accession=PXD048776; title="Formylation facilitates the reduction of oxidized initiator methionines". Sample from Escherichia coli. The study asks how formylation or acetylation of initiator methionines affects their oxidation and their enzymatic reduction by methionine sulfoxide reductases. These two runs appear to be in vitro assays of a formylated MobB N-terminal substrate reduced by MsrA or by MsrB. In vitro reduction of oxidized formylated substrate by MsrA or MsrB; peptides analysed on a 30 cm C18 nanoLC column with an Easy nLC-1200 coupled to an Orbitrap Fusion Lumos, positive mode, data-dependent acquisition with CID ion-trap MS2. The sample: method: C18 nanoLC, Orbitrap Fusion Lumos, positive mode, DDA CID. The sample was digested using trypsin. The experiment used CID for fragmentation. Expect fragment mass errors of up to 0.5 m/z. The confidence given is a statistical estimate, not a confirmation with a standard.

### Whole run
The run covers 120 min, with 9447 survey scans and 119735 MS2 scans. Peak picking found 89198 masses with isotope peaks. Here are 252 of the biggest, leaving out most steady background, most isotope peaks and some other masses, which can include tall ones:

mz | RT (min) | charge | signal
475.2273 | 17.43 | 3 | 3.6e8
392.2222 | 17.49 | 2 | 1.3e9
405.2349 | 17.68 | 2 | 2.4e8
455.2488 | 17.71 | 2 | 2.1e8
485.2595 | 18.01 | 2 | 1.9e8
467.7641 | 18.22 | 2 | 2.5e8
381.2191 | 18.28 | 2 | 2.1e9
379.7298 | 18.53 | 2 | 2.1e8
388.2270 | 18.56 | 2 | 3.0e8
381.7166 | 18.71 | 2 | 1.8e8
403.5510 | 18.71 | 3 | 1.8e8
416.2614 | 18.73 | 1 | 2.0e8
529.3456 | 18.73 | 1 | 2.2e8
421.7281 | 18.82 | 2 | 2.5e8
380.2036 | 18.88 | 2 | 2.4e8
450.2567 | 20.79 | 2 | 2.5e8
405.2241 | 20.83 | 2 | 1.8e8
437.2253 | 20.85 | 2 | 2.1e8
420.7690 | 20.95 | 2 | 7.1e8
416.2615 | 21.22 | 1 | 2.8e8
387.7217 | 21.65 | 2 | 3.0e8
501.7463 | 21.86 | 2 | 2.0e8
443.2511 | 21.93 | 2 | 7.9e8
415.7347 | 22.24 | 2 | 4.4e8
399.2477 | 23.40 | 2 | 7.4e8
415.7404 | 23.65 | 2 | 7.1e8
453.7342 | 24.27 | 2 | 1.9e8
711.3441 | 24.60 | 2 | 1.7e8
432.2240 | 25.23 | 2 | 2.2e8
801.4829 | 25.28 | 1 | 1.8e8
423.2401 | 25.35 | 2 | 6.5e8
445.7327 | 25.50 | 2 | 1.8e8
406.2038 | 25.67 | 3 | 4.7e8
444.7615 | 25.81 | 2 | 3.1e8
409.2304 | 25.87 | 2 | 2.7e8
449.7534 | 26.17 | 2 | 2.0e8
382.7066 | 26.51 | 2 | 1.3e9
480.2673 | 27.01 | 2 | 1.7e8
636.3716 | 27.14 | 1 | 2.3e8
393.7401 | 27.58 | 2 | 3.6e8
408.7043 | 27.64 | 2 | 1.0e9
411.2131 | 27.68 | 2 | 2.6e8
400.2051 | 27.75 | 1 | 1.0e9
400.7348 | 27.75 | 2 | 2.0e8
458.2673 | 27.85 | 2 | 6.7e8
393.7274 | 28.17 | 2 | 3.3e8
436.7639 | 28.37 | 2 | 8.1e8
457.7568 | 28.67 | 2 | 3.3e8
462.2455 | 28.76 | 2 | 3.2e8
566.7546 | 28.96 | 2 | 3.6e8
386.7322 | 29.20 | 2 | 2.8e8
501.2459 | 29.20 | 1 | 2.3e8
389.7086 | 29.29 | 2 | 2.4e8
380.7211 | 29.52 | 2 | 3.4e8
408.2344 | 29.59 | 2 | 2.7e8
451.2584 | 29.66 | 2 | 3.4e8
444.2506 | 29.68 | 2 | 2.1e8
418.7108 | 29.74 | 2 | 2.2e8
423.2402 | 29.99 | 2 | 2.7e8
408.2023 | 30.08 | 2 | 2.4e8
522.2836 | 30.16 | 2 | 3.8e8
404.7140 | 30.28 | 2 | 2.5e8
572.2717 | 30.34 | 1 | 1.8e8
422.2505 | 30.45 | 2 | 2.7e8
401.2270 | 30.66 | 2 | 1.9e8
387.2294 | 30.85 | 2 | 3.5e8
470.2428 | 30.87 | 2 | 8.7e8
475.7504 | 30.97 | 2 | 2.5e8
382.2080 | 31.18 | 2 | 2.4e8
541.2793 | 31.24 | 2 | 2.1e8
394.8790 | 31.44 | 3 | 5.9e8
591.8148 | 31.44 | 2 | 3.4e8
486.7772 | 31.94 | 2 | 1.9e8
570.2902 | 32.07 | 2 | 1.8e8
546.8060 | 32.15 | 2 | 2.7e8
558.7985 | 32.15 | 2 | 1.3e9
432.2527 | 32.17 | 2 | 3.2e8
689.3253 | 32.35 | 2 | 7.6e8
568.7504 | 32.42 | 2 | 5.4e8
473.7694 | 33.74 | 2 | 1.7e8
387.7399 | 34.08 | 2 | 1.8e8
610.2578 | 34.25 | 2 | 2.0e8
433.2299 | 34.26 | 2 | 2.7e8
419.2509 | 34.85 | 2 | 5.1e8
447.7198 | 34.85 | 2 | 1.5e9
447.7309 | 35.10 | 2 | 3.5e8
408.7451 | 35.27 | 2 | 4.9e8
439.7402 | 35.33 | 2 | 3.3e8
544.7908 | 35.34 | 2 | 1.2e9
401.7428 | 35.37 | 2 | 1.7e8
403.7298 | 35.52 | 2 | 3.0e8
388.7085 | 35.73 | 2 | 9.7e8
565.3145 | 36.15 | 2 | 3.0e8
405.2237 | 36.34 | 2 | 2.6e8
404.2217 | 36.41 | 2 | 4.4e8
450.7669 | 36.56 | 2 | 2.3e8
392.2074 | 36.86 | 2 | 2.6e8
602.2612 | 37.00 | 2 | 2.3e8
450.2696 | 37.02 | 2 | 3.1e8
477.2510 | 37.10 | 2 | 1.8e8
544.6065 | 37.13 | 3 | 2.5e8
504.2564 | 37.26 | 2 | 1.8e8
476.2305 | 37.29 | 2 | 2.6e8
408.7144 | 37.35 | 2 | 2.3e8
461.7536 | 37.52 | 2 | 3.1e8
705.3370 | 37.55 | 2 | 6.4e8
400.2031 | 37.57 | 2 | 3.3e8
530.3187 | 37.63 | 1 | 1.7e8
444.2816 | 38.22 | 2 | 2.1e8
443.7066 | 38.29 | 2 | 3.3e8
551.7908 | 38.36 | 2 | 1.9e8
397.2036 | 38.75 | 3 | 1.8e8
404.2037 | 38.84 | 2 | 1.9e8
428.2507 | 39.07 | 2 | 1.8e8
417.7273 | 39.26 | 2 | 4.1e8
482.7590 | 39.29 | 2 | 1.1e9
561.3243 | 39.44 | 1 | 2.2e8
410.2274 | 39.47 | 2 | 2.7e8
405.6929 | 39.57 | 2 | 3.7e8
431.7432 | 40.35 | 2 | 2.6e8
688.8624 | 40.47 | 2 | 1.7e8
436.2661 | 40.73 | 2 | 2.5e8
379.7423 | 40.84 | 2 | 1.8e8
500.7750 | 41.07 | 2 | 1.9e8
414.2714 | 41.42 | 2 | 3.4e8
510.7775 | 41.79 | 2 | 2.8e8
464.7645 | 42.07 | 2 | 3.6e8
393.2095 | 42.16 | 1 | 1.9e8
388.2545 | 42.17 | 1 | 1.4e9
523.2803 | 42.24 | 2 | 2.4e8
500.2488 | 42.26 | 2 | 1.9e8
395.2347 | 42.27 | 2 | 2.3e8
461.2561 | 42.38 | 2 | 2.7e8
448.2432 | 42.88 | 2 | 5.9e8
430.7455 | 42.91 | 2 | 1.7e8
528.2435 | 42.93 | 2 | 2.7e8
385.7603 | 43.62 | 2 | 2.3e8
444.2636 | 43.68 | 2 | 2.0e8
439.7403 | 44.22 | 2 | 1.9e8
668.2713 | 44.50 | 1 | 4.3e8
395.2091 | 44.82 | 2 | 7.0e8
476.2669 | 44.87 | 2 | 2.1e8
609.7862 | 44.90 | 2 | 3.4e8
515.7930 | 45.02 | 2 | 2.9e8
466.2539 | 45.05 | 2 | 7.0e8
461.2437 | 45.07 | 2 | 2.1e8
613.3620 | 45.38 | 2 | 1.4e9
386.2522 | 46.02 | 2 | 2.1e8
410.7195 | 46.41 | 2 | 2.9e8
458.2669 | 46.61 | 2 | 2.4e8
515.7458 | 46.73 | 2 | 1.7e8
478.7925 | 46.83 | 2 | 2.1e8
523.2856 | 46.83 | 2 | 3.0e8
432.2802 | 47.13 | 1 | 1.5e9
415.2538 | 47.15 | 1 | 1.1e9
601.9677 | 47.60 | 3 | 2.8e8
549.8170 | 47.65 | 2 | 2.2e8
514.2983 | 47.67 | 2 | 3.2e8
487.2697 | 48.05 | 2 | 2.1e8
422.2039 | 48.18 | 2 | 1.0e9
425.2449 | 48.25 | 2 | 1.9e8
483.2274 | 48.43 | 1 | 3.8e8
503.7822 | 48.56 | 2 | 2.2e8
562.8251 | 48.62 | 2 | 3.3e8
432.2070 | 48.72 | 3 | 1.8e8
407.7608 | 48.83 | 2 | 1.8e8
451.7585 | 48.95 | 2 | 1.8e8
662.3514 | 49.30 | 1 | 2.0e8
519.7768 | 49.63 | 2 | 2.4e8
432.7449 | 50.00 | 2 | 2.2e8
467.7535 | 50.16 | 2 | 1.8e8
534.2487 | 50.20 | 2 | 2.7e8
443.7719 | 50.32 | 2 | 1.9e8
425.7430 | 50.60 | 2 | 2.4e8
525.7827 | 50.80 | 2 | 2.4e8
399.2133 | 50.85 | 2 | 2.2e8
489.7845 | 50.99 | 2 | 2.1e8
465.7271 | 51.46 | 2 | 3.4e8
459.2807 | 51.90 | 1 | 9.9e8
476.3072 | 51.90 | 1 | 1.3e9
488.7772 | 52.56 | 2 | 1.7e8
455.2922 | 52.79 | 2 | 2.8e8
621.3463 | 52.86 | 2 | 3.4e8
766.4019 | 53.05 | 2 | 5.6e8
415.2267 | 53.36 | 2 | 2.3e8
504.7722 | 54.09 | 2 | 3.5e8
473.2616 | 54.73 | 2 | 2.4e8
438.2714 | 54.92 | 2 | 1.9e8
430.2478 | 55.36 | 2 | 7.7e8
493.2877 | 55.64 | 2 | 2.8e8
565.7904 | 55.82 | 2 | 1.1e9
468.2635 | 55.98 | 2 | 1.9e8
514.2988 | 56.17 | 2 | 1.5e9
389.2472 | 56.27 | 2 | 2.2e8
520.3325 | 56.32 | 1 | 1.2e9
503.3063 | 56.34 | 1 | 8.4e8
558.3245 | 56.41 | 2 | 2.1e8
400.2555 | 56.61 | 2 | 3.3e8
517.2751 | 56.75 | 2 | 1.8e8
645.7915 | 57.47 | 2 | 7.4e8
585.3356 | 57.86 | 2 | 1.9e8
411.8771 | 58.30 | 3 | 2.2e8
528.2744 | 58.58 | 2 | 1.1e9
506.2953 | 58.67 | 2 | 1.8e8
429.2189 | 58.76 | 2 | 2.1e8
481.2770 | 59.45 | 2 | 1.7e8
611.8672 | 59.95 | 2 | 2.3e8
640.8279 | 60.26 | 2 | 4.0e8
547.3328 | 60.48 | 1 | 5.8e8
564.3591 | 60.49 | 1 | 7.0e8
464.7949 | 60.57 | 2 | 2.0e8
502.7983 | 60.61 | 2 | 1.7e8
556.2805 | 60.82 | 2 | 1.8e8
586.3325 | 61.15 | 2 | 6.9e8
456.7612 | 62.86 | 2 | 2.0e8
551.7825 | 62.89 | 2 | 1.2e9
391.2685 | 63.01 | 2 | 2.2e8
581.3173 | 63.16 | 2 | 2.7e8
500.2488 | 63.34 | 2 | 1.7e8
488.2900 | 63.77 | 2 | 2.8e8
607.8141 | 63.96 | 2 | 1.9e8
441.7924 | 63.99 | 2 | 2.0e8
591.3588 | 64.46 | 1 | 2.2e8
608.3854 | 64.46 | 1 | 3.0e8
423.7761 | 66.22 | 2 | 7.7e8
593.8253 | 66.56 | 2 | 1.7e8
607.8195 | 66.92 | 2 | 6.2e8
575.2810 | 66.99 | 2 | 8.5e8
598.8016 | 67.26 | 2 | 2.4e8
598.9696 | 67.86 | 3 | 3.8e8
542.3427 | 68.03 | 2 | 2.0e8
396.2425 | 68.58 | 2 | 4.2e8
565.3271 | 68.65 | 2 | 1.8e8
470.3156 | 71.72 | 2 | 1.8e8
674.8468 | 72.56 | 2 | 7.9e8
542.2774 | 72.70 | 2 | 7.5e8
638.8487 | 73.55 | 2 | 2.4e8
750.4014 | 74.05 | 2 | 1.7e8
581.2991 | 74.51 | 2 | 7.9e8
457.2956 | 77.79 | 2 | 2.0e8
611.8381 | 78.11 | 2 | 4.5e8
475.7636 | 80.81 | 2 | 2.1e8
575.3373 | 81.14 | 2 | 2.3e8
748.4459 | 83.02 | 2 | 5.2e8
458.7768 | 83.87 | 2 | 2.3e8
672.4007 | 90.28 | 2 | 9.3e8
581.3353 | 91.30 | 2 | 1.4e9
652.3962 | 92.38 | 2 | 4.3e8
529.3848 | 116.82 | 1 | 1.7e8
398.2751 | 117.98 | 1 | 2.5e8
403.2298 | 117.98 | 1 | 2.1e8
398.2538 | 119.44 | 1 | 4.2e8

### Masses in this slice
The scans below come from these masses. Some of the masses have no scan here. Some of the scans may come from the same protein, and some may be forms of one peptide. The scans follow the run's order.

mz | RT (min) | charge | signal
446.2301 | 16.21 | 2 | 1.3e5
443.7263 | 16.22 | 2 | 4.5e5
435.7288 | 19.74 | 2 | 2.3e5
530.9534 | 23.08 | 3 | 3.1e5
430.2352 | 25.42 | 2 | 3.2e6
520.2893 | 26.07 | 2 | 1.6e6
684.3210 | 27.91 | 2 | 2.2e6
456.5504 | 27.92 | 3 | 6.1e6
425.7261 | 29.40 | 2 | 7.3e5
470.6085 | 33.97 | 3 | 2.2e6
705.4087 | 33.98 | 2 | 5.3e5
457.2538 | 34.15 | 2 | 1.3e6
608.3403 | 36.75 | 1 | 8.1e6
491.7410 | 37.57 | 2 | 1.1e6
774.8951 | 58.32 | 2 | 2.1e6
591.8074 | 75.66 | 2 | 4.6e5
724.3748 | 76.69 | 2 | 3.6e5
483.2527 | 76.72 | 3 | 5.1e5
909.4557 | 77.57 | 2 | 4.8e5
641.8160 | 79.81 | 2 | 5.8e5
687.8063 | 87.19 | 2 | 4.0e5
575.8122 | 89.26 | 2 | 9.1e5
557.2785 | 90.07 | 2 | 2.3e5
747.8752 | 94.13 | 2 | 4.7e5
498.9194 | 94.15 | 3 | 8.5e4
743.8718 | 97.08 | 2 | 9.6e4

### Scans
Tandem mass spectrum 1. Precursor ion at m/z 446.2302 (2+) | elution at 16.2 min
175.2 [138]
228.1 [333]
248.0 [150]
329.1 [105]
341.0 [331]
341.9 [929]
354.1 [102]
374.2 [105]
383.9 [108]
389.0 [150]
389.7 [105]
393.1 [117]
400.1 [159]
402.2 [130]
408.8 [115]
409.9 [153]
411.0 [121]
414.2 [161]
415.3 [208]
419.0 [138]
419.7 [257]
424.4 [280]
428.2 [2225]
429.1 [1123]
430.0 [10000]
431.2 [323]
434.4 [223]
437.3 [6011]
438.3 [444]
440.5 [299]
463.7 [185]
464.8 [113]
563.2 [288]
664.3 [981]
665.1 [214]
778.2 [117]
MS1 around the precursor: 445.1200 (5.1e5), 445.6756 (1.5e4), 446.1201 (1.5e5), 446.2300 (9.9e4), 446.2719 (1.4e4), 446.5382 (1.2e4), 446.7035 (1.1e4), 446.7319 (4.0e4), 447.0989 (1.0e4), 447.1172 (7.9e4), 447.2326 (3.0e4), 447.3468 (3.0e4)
Best candidate: LNTSNNTK (0.90)
From: Endolytic peptidoglycan transglycosylase RlpA (rlpA, Q8XBQ1)
Interpreted peaks:
- y5, 563.2
- y6 +T, 664.3
- b2 +LN, 228.1
- parent-18^2, 437.3
- y6 isotope, 665.1

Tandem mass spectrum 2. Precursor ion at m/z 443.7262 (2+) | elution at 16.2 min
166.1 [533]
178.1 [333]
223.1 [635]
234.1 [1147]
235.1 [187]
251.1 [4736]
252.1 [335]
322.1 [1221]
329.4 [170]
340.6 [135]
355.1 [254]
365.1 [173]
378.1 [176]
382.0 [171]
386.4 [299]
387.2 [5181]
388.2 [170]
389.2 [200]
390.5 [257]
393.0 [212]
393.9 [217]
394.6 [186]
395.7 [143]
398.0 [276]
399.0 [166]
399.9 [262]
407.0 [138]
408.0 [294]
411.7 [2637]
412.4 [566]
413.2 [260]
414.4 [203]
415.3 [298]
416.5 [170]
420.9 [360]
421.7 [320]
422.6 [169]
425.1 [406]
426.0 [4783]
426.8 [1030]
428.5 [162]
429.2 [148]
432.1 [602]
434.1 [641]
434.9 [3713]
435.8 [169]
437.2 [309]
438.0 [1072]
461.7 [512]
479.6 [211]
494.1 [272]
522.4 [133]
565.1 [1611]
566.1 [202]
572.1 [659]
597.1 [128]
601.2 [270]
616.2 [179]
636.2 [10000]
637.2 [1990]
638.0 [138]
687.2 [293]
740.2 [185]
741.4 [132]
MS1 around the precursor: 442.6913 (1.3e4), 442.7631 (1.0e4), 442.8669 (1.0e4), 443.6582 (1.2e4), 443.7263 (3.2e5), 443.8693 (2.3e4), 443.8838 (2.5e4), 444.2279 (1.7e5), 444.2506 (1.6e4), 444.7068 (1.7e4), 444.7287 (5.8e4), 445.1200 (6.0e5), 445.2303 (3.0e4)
Best candidate: IHAAEM(+15.99)AK (0.99)
From: Peptide chain release factor 1 (prfA, P0A7I2)
Interpreted peaks:
- y5, 565.1
- y6 +A, 636.2
- y7^2 +H, 387.2
- b2 +IH, 251.1
- b3 +A, 322.1
- b4 +A, 393.0
- b2-17, 234.1
- a2, 223.1
- parent-18^2, 434.9
- y5 isotope, 566.1
- y6 isotope, 637.2

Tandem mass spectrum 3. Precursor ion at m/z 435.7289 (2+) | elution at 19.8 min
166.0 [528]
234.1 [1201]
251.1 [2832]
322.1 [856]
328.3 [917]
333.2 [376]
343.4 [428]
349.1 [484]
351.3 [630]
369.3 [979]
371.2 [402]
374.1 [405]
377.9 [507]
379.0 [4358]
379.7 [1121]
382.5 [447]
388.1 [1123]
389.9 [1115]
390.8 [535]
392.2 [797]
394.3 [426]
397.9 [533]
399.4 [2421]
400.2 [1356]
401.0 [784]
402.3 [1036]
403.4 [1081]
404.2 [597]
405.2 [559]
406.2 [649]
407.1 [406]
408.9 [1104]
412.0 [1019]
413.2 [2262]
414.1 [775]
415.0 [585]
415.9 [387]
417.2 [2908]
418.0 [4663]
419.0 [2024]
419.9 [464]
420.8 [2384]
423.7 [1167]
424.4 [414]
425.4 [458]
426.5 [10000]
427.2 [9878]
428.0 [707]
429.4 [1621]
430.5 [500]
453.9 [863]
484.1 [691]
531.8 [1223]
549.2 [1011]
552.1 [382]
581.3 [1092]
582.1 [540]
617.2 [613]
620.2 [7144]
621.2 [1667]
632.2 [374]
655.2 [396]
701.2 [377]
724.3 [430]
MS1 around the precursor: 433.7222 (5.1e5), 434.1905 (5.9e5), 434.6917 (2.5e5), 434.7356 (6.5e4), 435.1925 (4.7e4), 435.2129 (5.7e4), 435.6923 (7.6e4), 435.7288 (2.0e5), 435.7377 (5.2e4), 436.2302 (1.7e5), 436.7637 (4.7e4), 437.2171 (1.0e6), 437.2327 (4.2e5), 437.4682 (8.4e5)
Compared with scan 2, this peptide measures about 15.99 Da lighter. Recurring here: scan 2's b2 and b3. Moved by the same mass, divided by the ion's charge: scan 2's y5 to 549.2, y6 to 620.2, y7^2 to 379.0.
Best candidate: IHAAEMAK (0.90)
From: Peptide chain release factor 1 (prfA, P0A7I2)
Interpreted peaks:
- y3 +MAK, 349.1
- y5 +AE, 549.2
- y6 +A, 620.2
- y7^2 +H, 379.0
- b2 +IH, 251.1
- b3 +A, 322.1
- b7, 724.3
- parent-18^2, 426.5
- y6 isotope, 621.2

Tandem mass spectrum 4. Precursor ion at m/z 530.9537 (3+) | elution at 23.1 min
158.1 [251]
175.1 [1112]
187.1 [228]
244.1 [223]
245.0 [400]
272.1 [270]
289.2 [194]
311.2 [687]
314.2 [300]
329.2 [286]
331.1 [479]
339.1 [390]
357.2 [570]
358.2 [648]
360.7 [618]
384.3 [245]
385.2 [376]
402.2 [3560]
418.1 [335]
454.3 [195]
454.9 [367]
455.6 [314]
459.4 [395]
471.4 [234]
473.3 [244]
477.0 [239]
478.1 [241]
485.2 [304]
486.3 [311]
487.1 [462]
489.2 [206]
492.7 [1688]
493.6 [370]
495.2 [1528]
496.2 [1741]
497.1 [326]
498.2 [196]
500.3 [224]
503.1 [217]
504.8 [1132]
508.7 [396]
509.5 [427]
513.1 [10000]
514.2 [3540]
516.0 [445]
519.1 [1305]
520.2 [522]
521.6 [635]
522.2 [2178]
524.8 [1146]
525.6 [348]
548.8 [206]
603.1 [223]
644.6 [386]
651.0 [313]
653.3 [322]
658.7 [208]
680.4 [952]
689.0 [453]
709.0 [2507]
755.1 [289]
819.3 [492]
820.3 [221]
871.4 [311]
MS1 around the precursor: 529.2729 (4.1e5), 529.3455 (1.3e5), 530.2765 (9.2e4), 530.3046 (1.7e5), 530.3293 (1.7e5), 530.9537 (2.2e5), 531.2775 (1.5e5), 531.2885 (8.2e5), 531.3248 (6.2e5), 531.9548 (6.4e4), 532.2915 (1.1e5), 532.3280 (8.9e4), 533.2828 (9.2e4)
Best candidate: unassigned

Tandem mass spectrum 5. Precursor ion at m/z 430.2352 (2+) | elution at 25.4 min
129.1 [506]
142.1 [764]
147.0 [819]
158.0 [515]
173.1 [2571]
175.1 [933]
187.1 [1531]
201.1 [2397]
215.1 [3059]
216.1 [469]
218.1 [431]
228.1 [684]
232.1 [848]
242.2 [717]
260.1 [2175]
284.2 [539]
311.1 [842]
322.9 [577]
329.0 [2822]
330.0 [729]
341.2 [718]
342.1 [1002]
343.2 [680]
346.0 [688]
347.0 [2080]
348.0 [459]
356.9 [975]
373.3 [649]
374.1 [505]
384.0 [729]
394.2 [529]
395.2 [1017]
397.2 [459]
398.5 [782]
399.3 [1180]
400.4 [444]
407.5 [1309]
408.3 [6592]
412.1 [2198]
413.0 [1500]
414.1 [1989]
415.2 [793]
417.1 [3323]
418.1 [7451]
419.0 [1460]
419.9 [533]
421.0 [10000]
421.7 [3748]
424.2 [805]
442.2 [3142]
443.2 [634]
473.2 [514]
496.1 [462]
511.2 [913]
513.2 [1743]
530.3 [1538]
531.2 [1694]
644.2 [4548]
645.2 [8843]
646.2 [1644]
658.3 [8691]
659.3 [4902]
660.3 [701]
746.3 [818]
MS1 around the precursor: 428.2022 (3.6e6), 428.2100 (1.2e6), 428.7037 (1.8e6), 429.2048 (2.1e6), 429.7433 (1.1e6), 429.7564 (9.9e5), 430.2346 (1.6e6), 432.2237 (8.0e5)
Best candidate: ITNLAN(+0.98)GR (0.95)
From: Endolytic peptidoglycan transglycosylase RlpA (rlpA, Q8XBQ1)
Interpreted peaks:
- y1 +R, 175.1
- y2 +G, 232.1
- y3 +N(+0.98), 347.0
- y4 +A, 418.1
- y5 +L, 531.2
- y6 +N, 645.2
- y7 +T, 746.3
- b2 +IT, 215.1
- b4 +NL, 442.2
- b5 +A, 513.2
- y1-17, 158.0
- b3-18, 311.1
- b4-18, 424.2
- b5-17, 496.1
- a2, 187.1
- a4, 414.1
- b3 or y3-18, 329.0
- parent-18^2, 421.0
- y4 isotope, 419.0
- b4 isotope, 443.2
- y6 isotope, 646.2

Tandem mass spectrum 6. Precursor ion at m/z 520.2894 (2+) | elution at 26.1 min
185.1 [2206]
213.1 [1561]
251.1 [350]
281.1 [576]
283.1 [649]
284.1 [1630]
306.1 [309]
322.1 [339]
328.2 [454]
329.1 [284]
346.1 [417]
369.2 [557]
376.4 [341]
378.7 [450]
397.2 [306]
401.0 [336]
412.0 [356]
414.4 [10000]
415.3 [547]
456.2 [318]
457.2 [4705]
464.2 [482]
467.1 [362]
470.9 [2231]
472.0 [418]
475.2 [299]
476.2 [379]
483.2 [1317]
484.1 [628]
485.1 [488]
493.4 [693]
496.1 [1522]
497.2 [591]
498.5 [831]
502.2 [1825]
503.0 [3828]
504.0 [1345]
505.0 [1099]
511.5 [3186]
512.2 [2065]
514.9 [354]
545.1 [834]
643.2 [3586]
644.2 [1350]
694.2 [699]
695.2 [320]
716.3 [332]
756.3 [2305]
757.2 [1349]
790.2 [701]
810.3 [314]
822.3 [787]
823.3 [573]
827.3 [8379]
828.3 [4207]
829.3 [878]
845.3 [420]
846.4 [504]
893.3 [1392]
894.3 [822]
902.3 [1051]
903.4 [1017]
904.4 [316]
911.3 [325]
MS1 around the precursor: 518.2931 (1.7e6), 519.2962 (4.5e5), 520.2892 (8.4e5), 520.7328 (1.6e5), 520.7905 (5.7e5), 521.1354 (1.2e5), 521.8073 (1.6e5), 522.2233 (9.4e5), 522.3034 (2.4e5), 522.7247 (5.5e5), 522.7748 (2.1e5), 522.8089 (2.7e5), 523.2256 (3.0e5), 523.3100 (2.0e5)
Best candidate: VIALC(+57.02)HQAK (0.99)
From: Deoxyribose-phosphate aldolase (deoC, Q8XB36)
Interpreted peaks:
- y3 +QAK, 346.1
- y4 +H, 483.2
- y5 +C(+57.02), 643.2
- y5^2, 322.1
- y6 +L, 756.3
- y6^2, 378.7
- y7 +A, 827.3
- y7^2, 414.4
- y8^2 +I, 470.9
- b2 +VI, 213.1
- b3 +A, 284.1
- b4 +L, 397.2
- b7 +C(+57.02)HQ, 822.3
- b8 +A, 893.3
- y3-18, 328.2
- y7-17, 810.3
- a2, 185.1
- a4, 369.2
- parent-18^2, 511.5
- y5 isotope, 644.2
- y6 isotope, 757.2
- y7 isotope, 828.3
- b8 isotope, 894.3

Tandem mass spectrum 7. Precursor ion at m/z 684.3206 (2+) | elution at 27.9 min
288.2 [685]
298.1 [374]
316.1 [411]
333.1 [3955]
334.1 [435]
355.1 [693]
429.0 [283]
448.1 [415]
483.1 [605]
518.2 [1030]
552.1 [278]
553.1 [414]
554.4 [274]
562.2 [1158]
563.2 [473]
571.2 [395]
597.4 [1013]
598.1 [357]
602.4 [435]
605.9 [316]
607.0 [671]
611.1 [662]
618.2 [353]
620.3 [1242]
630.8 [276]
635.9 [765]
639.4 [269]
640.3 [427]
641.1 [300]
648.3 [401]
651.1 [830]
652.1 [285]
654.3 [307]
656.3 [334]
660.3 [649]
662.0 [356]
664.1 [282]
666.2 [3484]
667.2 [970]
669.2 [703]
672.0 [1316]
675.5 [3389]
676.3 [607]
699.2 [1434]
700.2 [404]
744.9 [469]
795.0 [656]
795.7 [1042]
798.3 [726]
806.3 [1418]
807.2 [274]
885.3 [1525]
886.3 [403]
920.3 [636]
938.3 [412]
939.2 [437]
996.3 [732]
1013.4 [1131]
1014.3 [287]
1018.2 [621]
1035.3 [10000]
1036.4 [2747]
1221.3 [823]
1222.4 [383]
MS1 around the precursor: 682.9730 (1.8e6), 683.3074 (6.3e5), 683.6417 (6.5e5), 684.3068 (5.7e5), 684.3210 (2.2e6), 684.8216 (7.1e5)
Best candidate: PGAEQSVHNDWK (0.99)
From: Uncharacterized protein YjbR (yjbR, P0AF51)
Interpreted peaks:
- y2 +WK, 333.1
- y3 +D, 448.1
- y4 +N, 562.2
- y5 +H, 699.2
- y6 +V, 798.3
- y7 +S, 885.3
- y8 +Q, 1013.4
- b4, 355.1
- b5 +Q, 483.1
- b7 +SV, 669.2
- b8 +H, 806.3
- b9 +N, 920.3
- b10 +D, 1035.3
- b10^2, 518.2
- b11 +W, 1221.3
- y2-17, 316.1
- y8-17, 996.3
- b6-18, 552.1
- b6-17, 553.1
- b7-18, 651.1
- b10-17, 1018.2
- parent-18^2, 675.5
- y4 isotope, 563.2
- y5 isotope, 700.2
- b8 isotope, 807.2
- y7 isotope, 886.3
- y8 isotope, 1014.3
- b10 isotope, 1036.4
- b11 isotope, 1222.4

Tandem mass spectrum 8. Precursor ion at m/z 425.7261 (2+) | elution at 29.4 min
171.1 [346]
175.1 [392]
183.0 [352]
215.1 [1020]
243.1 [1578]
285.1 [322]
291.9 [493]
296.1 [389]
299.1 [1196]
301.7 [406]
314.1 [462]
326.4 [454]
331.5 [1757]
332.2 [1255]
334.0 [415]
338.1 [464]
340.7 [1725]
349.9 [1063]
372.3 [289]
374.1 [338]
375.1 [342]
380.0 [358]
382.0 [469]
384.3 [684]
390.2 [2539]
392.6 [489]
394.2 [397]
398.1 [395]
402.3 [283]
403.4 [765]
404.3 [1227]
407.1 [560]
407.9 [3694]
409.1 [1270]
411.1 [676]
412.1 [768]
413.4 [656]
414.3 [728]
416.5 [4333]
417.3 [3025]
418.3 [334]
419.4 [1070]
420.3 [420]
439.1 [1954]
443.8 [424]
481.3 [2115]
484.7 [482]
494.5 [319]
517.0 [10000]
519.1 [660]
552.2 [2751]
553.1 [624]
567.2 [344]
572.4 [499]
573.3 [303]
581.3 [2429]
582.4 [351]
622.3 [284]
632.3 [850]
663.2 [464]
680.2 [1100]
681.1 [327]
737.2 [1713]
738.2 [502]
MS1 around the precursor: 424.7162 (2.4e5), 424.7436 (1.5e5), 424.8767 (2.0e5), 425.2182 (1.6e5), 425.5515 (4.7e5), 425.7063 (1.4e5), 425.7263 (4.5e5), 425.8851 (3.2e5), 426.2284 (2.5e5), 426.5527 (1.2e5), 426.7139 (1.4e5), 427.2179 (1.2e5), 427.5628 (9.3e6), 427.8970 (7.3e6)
Best candidate: IGQLTM(+31.99)R (0.90)
From: Argininosuccinate synthase (argG, Q8X9M0)
Interpreted peaks:
- y1 +R, 175.1
- y2 +M(+31.99), 338.1
- y3 +T, 439.1
- y4 +L, 552.2
- y5 +Q, 680.2
- y5^2, 340.7
- y6 +G, 737.2
- b2 +IG, 171.1
- b3 +Q, 299.1
- b4 +L, 412.1
- y5-17, 663.2
- b4-18, 394.2
- parent-18^2, 416.5
- y4 isotope, 553.1
- y5 isotope, 681.1
- y6 isotope, 738.2

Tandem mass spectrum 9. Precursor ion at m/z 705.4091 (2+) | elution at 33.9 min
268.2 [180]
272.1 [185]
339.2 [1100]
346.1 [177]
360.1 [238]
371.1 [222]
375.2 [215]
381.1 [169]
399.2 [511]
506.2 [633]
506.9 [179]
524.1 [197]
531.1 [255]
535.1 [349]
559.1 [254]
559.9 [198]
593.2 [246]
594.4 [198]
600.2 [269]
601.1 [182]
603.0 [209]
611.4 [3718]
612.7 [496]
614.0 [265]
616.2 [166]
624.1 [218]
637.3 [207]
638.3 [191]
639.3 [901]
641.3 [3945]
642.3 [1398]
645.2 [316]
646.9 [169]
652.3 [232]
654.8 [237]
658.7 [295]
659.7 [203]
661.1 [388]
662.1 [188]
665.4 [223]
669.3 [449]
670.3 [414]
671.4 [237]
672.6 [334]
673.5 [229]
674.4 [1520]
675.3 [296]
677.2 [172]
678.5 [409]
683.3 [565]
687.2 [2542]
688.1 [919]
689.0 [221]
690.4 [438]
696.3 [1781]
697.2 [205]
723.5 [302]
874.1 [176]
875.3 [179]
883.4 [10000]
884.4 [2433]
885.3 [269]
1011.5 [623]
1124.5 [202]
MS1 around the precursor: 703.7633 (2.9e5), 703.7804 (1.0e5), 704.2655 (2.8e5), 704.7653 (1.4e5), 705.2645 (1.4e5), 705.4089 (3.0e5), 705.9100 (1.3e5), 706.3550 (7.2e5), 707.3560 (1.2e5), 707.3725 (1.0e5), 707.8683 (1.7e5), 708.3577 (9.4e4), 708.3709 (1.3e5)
Best candidate: TSPLKPVSTVQPR (0.99)
From: Negative regulator of flagellin synthesis (flgM, P0AEM4)
Interpreted peaks:
- y2 +PR, 272.1
- y5 +TVQ, 600.2
- y6 +S, 687.2
- y8 +PV, 883.4
- y9 +K, 1011.5
- y11^2 +PL, 611.4
- y12^2 +S, 654.8
- b4, 399.2
- b7 +KPV, 723.5
- y6-18, 669.3
- b4-18, 381.1
- a4, 371.1
- parent-18^2, 696.3
- y6 isotope, 688.1
- y8 isotope, 884.4

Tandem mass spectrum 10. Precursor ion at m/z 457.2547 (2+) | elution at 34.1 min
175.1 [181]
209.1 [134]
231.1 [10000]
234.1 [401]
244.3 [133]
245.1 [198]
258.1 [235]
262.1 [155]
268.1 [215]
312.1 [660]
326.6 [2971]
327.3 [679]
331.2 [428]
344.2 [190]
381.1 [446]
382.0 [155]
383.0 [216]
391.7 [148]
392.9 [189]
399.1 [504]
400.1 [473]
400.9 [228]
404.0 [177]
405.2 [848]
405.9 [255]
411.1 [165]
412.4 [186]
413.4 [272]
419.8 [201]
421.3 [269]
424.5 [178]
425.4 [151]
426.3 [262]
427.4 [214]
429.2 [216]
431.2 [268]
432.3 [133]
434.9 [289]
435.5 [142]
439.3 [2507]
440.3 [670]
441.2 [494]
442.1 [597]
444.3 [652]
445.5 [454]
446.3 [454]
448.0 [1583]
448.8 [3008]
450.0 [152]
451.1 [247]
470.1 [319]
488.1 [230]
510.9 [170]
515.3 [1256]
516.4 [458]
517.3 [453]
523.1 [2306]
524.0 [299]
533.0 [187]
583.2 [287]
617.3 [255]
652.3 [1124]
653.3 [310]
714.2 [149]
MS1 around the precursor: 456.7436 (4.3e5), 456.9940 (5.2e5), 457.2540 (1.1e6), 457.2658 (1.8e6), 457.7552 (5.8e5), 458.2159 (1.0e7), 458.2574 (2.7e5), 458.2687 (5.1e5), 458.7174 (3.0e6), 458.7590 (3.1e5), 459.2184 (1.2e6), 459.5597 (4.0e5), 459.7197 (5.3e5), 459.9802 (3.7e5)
Best candidate: NFHAIGVR (0.99)
From: N-acetylglucosamine repressor (nagC, P0AF22)
Interpreted peaks:
- y3 +GVR, 331.2
- y4 +I, 444.3
- y5 +A, 515.3
- y6 +H, 652.3
- y6^2, 326.6
- b3 +NFH, 399.1
- b4 +A, 470.1
- b5 +I, 583.2
- y4-18, 426.3
- b3-18, 381.1
- a2, 234.1
- parent-18^2, 448.0
- y5 isotope, 516.4
- y6 isotope, 653.3

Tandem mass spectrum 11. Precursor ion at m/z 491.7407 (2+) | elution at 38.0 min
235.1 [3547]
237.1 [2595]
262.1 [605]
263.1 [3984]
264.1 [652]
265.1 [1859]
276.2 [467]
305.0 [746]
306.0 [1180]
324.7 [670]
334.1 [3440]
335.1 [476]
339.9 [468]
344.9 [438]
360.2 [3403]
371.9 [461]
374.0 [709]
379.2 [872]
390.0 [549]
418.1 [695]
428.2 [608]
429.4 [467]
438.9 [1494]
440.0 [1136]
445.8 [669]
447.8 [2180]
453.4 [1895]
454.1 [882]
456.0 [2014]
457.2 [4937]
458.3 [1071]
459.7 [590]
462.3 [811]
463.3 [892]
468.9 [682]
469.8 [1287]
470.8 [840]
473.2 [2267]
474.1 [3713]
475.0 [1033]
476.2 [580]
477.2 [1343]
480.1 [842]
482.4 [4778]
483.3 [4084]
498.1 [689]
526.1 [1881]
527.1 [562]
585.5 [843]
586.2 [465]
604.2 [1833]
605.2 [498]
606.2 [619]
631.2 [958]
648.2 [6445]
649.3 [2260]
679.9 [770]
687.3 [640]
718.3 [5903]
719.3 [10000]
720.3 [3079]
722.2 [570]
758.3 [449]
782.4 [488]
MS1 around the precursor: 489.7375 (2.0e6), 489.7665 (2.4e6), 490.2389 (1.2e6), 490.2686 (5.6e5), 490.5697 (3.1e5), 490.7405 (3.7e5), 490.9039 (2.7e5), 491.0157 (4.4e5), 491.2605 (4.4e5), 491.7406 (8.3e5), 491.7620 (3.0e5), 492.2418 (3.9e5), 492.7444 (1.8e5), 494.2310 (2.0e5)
Best candidate: TYNFPQGR (0.60) / anything else (0.40)
From: Peptide chain release factor 1 (prfA, P0A7I2), if the peptide is right
Interpreted peaks:
- y3 +QGR, 360.2
- y4 +P, 457.2
- y5 +F, 604.2
- y6 +N, 718.3
- b2 +TY, 265.1
- b3 +N, 379.2
- b4 +F, 526.1
- y5-18, 586.2
- b5-17, 606.2
- a2, 237.1
- parent-18^2, 482.4
- y4 isotope, 458.3
- b4 isotope, 527.1

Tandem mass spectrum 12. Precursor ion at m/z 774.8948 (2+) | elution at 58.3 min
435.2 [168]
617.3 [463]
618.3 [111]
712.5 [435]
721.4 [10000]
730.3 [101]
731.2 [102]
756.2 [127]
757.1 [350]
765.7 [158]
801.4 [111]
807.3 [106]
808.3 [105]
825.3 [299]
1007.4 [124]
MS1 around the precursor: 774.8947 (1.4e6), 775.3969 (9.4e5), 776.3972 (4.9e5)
Best candidate: TPVGNTAAIC(+57.02)IYP(+15.99)R (0.30) / anything else (0.70)
From: Deoxyribose-phosphate aldolase (deoC, Q8XB36), if the peptide is right
Interpreted peaks:
- b8, 712.5
- b9 +I, 825.3
- y11-18^2, 617.3

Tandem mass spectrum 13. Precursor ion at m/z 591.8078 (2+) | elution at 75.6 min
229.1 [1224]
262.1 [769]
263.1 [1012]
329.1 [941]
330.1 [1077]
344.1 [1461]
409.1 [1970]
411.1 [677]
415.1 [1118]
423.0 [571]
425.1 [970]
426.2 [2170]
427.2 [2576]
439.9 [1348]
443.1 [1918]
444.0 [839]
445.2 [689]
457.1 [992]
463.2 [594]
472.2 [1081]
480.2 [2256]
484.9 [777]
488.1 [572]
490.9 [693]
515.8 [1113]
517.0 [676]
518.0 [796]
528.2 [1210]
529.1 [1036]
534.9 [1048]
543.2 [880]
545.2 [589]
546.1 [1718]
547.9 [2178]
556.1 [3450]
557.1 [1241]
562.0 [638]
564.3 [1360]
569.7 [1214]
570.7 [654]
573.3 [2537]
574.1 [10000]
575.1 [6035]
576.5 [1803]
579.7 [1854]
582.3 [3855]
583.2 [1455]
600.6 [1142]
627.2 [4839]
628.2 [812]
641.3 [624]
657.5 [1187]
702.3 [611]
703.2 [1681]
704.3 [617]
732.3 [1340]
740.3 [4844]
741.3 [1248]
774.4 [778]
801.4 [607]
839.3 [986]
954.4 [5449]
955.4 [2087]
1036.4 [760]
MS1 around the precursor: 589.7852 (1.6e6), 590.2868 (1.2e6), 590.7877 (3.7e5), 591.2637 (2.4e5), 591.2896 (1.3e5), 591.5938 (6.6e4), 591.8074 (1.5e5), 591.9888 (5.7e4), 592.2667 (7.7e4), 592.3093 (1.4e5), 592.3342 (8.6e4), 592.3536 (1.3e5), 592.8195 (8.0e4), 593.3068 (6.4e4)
Best candidate: VEDVLFAM(+31.99)VK (0.90)
From: Uncharacterized protein YjbR (yjbR, P0AF51)
Interpreted peaks:
- y3 +M(+31.99)VK, 409.1
- y4 +A, 480.2
- y5 +F, 627.2
- y6 +L, 740.3
- y7 +V, 839.3
- y8 +D, 954.4
- b3 +VED, 344.1
- b4 +V, 443.1
- b5 +L, 556.1
- b6 +F, 703.2
- b7 +A, 774.4
- b9 +M(+31.99)V, 1036.4
- y4-17, 463.2
- b4-18, 425.1
- a4, 415.1
- a5, 528.2
- b2 or y2-17, 229.1
- parent-18^2, 582.3
- b5 isotope, 557.1
- y5 isotope, 628.2
- b6 isotope, 704.3
- y6 isotope, 741.3
- y8 isotope, 955.4

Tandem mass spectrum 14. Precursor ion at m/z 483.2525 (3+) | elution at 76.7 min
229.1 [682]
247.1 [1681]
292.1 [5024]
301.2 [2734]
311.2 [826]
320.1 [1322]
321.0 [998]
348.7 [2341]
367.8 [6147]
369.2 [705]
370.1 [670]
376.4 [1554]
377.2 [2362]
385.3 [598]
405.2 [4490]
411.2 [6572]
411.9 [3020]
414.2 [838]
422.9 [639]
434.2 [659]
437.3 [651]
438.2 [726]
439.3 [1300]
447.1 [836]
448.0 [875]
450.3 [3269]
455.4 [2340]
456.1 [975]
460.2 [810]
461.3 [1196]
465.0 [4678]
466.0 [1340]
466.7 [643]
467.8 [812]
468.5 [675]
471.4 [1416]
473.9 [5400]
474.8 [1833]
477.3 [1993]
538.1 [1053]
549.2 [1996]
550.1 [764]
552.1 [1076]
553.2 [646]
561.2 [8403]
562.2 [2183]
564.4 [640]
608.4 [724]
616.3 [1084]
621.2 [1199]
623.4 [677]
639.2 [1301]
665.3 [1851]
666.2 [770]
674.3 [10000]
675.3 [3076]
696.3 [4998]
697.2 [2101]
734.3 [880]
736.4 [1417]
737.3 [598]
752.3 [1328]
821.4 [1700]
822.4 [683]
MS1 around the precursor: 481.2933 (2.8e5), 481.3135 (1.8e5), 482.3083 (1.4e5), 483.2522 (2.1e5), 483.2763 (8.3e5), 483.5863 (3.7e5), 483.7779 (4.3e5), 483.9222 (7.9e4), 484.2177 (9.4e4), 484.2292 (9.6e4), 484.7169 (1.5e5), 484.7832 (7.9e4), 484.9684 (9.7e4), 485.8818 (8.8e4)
Best candidate: HDATITLFDLSSK (0.99)
From: N-acetylglucosamine repressor (nagC, P0AF22)
Interpreted peaks:
- y4, 434.2
- y5 +D, 549.2
- y6 +F, 696.3
- y6^2, 348.7
- y7^2 +L, 405.2
- y8^2 +T, 456.1
- b5, 538.1
- b6 +T, 639.2
- b6^2, 320.1
- b7 +L, 752.3
- b7^2, 377.2
- b8^2 +F, 450.3
- b10^2 +DL, 564.4
- b7-18^2, 367.8
- parent-18^3, 477.3
- y5 isotope, 550.1
- y6 isotope, 697.2

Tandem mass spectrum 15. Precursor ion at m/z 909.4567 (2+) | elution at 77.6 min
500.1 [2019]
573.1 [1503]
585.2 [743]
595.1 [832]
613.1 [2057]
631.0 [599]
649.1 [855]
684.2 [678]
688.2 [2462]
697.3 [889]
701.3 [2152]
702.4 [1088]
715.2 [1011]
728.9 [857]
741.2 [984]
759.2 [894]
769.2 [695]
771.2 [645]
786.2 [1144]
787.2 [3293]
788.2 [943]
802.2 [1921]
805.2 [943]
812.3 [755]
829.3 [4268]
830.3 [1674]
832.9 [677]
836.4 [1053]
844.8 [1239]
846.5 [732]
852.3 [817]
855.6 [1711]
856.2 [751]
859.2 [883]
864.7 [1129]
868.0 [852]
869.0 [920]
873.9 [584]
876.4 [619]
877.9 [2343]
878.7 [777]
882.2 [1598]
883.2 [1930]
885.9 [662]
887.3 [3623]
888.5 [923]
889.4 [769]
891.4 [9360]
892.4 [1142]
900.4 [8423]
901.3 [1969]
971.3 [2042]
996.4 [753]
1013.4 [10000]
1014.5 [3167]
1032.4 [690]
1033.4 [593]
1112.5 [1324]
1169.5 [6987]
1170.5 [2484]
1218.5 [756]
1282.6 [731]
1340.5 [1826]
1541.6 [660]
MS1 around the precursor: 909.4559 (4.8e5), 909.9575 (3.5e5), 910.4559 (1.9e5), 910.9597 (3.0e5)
Best candidate: EM(+15.99)N(+0.98)GSLGVLAQQLQNAK (0.95)
From: Uncharacterized protein YiaF (yiaF, P0ADK2)
Interpreted peaks:
- y5, 573.1
- y6 +Q, 701.3
- y7 +Q, 829.3
- y9 +LA, 1013.4
- y10 +V, 1112.5
- y11 +G, 1169.5
- y11^2, 585.2
- y12 +L, 1282.6
- y15 +N(+0.98)GS, 1541.6
- y15^2, 771.2
- y16^2 +M(+15.99), 844.8
- b6, 649.1
- b8 +GV, 805.2
- y6-17, 684.2
- y7-17, 812.3
- y9-17, 996.4
- b6-18, 631.0
- b7-18, 688.2
- b8-18, 787.2
- b10-18, 971.3
- b13-18, 1340.5
- y6 isotope, 702.4
- y7 isotope, 830.3
- y9 isotope, 1014.5
- y11 isotope, 1170.5

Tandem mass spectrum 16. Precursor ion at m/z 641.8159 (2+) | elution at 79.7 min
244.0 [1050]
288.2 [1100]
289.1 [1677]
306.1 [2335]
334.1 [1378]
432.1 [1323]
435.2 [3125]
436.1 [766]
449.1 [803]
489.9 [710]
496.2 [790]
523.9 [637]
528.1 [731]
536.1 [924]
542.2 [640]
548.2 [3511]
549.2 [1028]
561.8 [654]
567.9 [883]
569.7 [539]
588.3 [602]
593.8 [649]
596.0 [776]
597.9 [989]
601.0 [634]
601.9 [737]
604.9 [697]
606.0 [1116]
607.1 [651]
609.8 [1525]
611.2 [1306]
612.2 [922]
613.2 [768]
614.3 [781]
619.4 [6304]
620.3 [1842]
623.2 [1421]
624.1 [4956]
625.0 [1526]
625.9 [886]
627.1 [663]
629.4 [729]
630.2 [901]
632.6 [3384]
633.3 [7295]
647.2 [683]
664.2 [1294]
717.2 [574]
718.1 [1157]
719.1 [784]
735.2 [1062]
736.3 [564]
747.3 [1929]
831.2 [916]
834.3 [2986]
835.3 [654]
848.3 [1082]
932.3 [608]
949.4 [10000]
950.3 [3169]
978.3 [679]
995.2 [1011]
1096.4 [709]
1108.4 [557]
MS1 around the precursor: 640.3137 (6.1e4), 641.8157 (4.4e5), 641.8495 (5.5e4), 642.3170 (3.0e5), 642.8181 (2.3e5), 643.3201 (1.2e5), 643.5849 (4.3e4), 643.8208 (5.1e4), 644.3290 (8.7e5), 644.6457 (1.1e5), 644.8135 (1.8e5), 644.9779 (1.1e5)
Best candidate: WFDSQALM(+15.99)LR (0.99)
From: Argininosuccinate synthase (argG, Q8X9M0)
Interpreted peaks:
- y2 +LR, 288.2
- y3 +M(+15.99), 435.2
- y4 +L, 548.2
- y5 +A, 619.4
- y6 +Q, 747.3
- y7 +S, 834.3
- y8 +D, 949.4
- y9 +F, 1096.4
- b2 +WF, 334.1
- b3 +D, 449.1
- b4 +S, 536.1
- b5 +Q, 664.2
- b6 +A, 735.2
- b7 +L, 848.3
- b8 +M(+15.99), 995.2
- b9 +L, 1108.4
- y8-17, 932.3
- b3-17, 432.1
- b5-17, 647.2
- b6-18, 717.2
- b6-17, 718.1
- b7-17, 831.2
- b8-17, 978.3
- a2, 306.1
- parent-18^2, 632.6
- y3 isotope, 436.1
- y4 isotope, 549.2
- y5 isotope, 620.3
- b6 isotope, 736.3
- y7 isotope, 835.3
- y8 isotope, 950.3

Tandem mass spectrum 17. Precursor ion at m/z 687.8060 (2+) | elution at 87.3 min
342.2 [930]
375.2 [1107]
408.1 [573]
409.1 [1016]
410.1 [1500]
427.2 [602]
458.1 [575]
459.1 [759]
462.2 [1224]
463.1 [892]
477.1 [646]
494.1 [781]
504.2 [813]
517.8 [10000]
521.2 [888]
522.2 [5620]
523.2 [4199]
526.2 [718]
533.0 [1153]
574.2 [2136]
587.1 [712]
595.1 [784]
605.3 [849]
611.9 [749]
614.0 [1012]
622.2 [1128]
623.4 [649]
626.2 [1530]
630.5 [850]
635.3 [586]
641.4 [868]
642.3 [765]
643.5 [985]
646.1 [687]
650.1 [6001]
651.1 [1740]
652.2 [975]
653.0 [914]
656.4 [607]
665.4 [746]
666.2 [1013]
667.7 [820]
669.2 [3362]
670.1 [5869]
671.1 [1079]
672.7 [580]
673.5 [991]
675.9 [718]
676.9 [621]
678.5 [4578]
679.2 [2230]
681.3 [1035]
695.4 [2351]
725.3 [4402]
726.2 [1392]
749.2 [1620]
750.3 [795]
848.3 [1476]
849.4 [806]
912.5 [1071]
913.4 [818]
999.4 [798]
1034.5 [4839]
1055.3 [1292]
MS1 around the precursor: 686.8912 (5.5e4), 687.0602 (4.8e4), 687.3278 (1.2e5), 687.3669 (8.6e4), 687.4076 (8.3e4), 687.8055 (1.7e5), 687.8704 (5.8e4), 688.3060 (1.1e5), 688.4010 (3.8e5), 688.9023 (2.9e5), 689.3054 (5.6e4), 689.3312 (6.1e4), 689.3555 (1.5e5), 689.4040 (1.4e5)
Best candidate: no reliable match

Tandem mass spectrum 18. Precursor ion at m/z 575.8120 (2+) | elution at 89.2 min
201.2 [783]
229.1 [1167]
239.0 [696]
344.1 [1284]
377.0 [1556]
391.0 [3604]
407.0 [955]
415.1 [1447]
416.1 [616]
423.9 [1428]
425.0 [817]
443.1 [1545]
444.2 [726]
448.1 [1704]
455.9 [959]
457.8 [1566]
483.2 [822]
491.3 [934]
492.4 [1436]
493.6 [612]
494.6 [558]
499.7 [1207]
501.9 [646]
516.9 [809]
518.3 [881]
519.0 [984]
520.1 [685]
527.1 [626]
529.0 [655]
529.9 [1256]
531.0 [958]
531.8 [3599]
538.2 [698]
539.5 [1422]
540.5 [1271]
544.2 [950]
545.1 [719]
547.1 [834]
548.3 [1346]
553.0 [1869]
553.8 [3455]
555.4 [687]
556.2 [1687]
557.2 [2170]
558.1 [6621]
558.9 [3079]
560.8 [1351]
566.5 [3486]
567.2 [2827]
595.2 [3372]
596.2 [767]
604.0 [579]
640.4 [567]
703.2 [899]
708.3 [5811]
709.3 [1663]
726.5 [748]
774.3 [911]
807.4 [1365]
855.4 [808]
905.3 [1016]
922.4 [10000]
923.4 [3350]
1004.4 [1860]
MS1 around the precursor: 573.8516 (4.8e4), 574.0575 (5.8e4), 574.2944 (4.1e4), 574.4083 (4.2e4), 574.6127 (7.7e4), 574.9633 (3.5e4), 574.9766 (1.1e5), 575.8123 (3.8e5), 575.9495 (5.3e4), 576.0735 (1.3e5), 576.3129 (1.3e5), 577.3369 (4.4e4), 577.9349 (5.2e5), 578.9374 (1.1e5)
Compared with scan 13, the neutral mass is about 31.99 Da lighter. Shared peaks include that scan's b3, b4, b5, b6 and b7. Shifted by that mass: scan 13's b9 to 1004.4, y3 to 377.0, y4 to 448.1, y5 to 595.2, y6 to 708.3.
Best candidate: VEDVLFAMVK (0.99)
From: Uncharacterized protein YjbR (yjbR, P0AF51)
Interpreted peaks:
- y3 +MVK, 377.0
- y4 +A, 448.1
- y5 +F, 595.2
- y6 +L, 708.3
- y7 +V, 807.4
- y8 +D, 922.4
- b3 +VED, 344.1
- b4 +V, 443.1
- b5 +L, 556.2
- b6 +F, 703.2
- b7 +A, 774.3
- b8 +M, 905.3
- b9 +V, 1004.4
- b5-18, 538.2
- a4, 415.1
- b2 or y2-17, 229.1
- parent-18^2, 566.5
- y5 isotope, 596.2
- y6 isotope, 709.3
- y8 isotope, 923.4

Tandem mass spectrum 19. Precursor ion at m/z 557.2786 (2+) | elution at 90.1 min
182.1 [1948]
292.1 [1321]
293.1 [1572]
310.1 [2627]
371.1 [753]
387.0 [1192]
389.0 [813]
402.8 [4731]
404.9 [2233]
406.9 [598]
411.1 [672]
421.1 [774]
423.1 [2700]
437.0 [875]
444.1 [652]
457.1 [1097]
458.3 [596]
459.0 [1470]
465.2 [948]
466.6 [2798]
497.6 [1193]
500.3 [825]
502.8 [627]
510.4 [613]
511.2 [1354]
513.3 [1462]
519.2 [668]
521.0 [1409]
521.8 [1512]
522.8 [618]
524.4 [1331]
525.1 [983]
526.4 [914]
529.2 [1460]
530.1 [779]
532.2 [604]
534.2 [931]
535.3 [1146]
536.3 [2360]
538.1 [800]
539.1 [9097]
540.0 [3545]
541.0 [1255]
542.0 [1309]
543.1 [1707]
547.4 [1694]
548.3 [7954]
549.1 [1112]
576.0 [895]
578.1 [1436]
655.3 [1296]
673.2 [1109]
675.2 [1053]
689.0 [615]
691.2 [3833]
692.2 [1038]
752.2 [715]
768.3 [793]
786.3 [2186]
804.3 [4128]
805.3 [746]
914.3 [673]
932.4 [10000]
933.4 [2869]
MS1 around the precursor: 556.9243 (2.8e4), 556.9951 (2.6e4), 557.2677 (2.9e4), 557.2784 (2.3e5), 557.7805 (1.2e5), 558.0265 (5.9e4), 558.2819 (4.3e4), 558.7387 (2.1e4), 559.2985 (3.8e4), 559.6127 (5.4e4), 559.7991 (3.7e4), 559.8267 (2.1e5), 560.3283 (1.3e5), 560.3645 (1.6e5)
Best candidate: M(+15.99)TISELLQY (0.99)
From: Uncharacterized protein YjbR (yjbR, P0AF51)
Interpreted peaks:
- y1 +Y, 182.1
- y2 +Q, 310.1
- y3 +L, 423.1
- y4 +L, 536.3
- y6 +SE, 752.2
- b5, 578.1
- b6 +L, 691.2
- b7 +L, 804.3
- b8 +Q, 932.4
- y2-18, 292.1
- y2-17, 293.1
- y4-17, 519.2
- b6-18, 673.2
- b7-18, 786.3
- b8-18, 914.3
- a4, 421.1
- parent-18^2, 548.3
- b6 isotope, 692.2
- b7 isotope, 805.3
- b8 isotope, 933.4

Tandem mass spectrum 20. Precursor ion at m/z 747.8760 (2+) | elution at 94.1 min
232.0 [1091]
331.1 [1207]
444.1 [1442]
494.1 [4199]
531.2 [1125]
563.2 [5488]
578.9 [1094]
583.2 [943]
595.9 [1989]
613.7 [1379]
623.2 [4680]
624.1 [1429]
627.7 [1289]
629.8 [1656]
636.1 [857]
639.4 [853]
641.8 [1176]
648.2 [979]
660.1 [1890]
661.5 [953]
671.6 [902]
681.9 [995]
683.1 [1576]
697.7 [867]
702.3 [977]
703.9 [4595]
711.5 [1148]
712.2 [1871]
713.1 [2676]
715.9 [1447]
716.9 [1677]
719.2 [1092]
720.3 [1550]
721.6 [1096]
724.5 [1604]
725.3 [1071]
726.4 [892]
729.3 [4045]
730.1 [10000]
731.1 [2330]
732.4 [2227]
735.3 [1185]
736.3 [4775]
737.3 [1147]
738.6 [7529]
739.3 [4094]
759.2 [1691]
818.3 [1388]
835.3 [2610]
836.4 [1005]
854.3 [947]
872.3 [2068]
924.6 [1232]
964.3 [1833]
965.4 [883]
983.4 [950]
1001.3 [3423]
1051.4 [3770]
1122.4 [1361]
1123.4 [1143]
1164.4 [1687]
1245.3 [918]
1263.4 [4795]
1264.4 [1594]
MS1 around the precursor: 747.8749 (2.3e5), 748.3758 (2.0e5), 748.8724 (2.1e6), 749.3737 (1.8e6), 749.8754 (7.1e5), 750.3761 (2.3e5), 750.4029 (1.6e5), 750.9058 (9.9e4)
Best candidate: GDSLASEVIEYVGR (0.99)
From: N-acetylglucosamine repressor (nagC, P0AF22)
Interpreted peaks:
- y2 +GR, 232.0
- y3 +V, 331.1
- y4 +Y, 494.1
- y5 +E, 623.2
- y6 +I, 736.3
- y7 +V, 835.3
- y8 +E, 964.3
- y9 +S, 1051.4
- y10 +A, 1122.4
- b5, 444.1
- b6 +S, 531.2
- b7 +E, 660.1
- b8 +V, 759.2
- b9 +I, 872.3
- b10 +E, 1001.3
- b11 +Y, 1164.4
- b12 +V, 1263.4
- y7-17, 818.3
- b9-18, 854.3
- b10-18, 983.4
- y6-17 or y13^2, 719.2
- parent-18^2, 738.6
- y5 isotope, 624.1
- y6 isotope, 737.3
- y7 isotope, 836.4
- y8 isotope, 965.4
- y10 isotope, 1123.4
- b12 isotope, 1264.4

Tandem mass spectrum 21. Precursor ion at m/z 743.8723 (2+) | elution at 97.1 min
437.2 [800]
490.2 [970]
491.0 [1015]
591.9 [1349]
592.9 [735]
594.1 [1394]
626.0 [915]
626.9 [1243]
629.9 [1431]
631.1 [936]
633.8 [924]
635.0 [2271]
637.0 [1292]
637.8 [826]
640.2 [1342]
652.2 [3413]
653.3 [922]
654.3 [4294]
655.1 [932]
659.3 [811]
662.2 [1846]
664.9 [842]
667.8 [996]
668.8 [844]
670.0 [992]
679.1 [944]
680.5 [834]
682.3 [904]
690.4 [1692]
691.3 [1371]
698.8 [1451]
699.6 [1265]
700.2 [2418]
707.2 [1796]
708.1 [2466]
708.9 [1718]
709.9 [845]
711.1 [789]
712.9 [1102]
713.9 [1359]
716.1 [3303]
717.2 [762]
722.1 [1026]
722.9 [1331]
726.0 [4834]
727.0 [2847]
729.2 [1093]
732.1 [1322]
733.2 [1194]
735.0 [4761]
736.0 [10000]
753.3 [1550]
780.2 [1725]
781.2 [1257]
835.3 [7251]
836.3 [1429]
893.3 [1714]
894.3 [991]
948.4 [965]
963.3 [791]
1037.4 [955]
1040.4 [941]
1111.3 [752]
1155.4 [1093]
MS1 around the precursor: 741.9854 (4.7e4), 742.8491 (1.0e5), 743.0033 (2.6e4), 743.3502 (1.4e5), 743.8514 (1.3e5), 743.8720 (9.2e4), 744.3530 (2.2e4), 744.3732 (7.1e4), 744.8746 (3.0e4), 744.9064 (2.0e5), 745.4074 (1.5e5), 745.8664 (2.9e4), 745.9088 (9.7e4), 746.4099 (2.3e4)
Best candidate: AFIDFLQNTVM(+31.99)R (0.85) / anything else (0.15)
From: Uncharacterized protein YiaF (yiaF, P0ADK2)
Interpreted peaks:
- y3 +VM(+31.99)R, 437.2
- y5 +NT, 652.2
- y6 +Q, 780.2
- y7 +L, 893.3
- y8 +F, 1040.4
- y9 +D, 1155.4
- b5, 594.1
- b6 +L, 707.2
- b7 +Q, 835.3
- parent-18^2, 735.0
- y5 isotope, 653.3
- b7 isotope, 836.3
- y7 isotope, 894.3

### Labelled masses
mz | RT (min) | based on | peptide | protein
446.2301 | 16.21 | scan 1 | LNTSNNTK | rlpA
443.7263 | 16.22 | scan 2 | IHAAEM(+15.99)AK | prfA
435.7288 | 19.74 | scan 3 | IHAAEMAK | prfA
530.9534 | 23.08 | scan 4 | not assigned | -
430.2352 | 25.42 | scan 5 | ITNLAN(+0.98)GR | rlpA
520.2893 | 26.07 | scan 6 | VIALC(+57.02)HQAK | deoC
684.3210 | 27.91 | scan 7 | PGAEQSVHNDWK | yjbR
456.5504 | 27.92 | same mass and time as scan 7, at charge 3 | PGAEQSVHNDWK | yjbR
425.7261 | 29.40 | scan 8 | IGQLTM(+31.99)R | argG
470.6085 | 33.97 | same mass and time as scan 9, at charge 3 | TSPLKPVSTVQPR | flgM
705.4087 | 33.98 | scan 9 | TSPLKPVSTVQPR | flgM
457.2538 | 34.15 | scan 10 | NFHAIGVR | nagC
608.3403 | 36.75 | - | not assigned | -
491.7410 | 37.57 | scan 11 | TYNFPQGR (uncertain) | prfA, if the peptide is right
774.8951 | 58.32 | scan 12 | TPVGNTAAIC(+57.02)IYP(+15.99)R (only a guess) | deoC, if the peptide is right
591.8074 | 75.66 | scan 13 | VEDVLFAM(+31.99)VK | yjbR
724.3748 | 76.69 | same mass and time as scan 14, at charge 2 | HDATITLFDLSSK | nagC
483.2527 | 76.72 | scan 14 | HDATITLFDLSSK | nagC
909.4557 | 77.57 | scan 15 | EM(+15.99)N(+0.98)GSLGVLAQQLQNAK | yiaF
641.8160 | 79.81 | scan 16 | WFDSQALM(+15.99)LR | argG
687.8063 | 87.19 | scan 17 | not assigned | -
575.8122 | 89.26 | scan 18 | VEDVLFAMVK | yjbR
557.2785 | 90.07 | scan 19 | M(+15.99)TISELLQY | yjbR
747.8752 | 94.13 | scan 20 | GDSLASEVIEYVGR | nagC
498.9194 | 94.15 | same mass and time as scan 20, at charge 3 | GDSLASEVIEYVGR | nagC
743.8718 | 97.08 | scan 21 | AFIDFLQNTVM(+31.99)R | yiaF

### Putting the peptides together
- Scans 1 and 5: 2 peptides of Endolytic peptidoglycan transglycosylase RlpA (rlpA, Q8XBQ1). These scans cover residues 121-128 and 156-163 of its 362 residues.
- Scans 7, 13, 18 and 19: 3 peptides of Uncharacterized protein YjbR (yjbR, P0AF51). These scans cover residues 1-9, 14-25 and 31-40 of its 118 residues.
- Scans 8 and 16: 2 peptides of Argininosuccinate synthase (argG, Q8X9M0). These scans cover residues 336-345 and 402-408 of its 447 residues.
- Scans 10, 14 and 20: 3 peptides of N-acetylglucosamine repressor (nagC, P0AF22). These scans cover residues 85-92, 96-108 and 307-320 of its 406 residues.
- Scans 15 and 21: 2 peptides of Uncharacterized protein YiaF (yiaF, P0ADK2). These scans cover residues 36-47 and 113-129 of its 236 residues.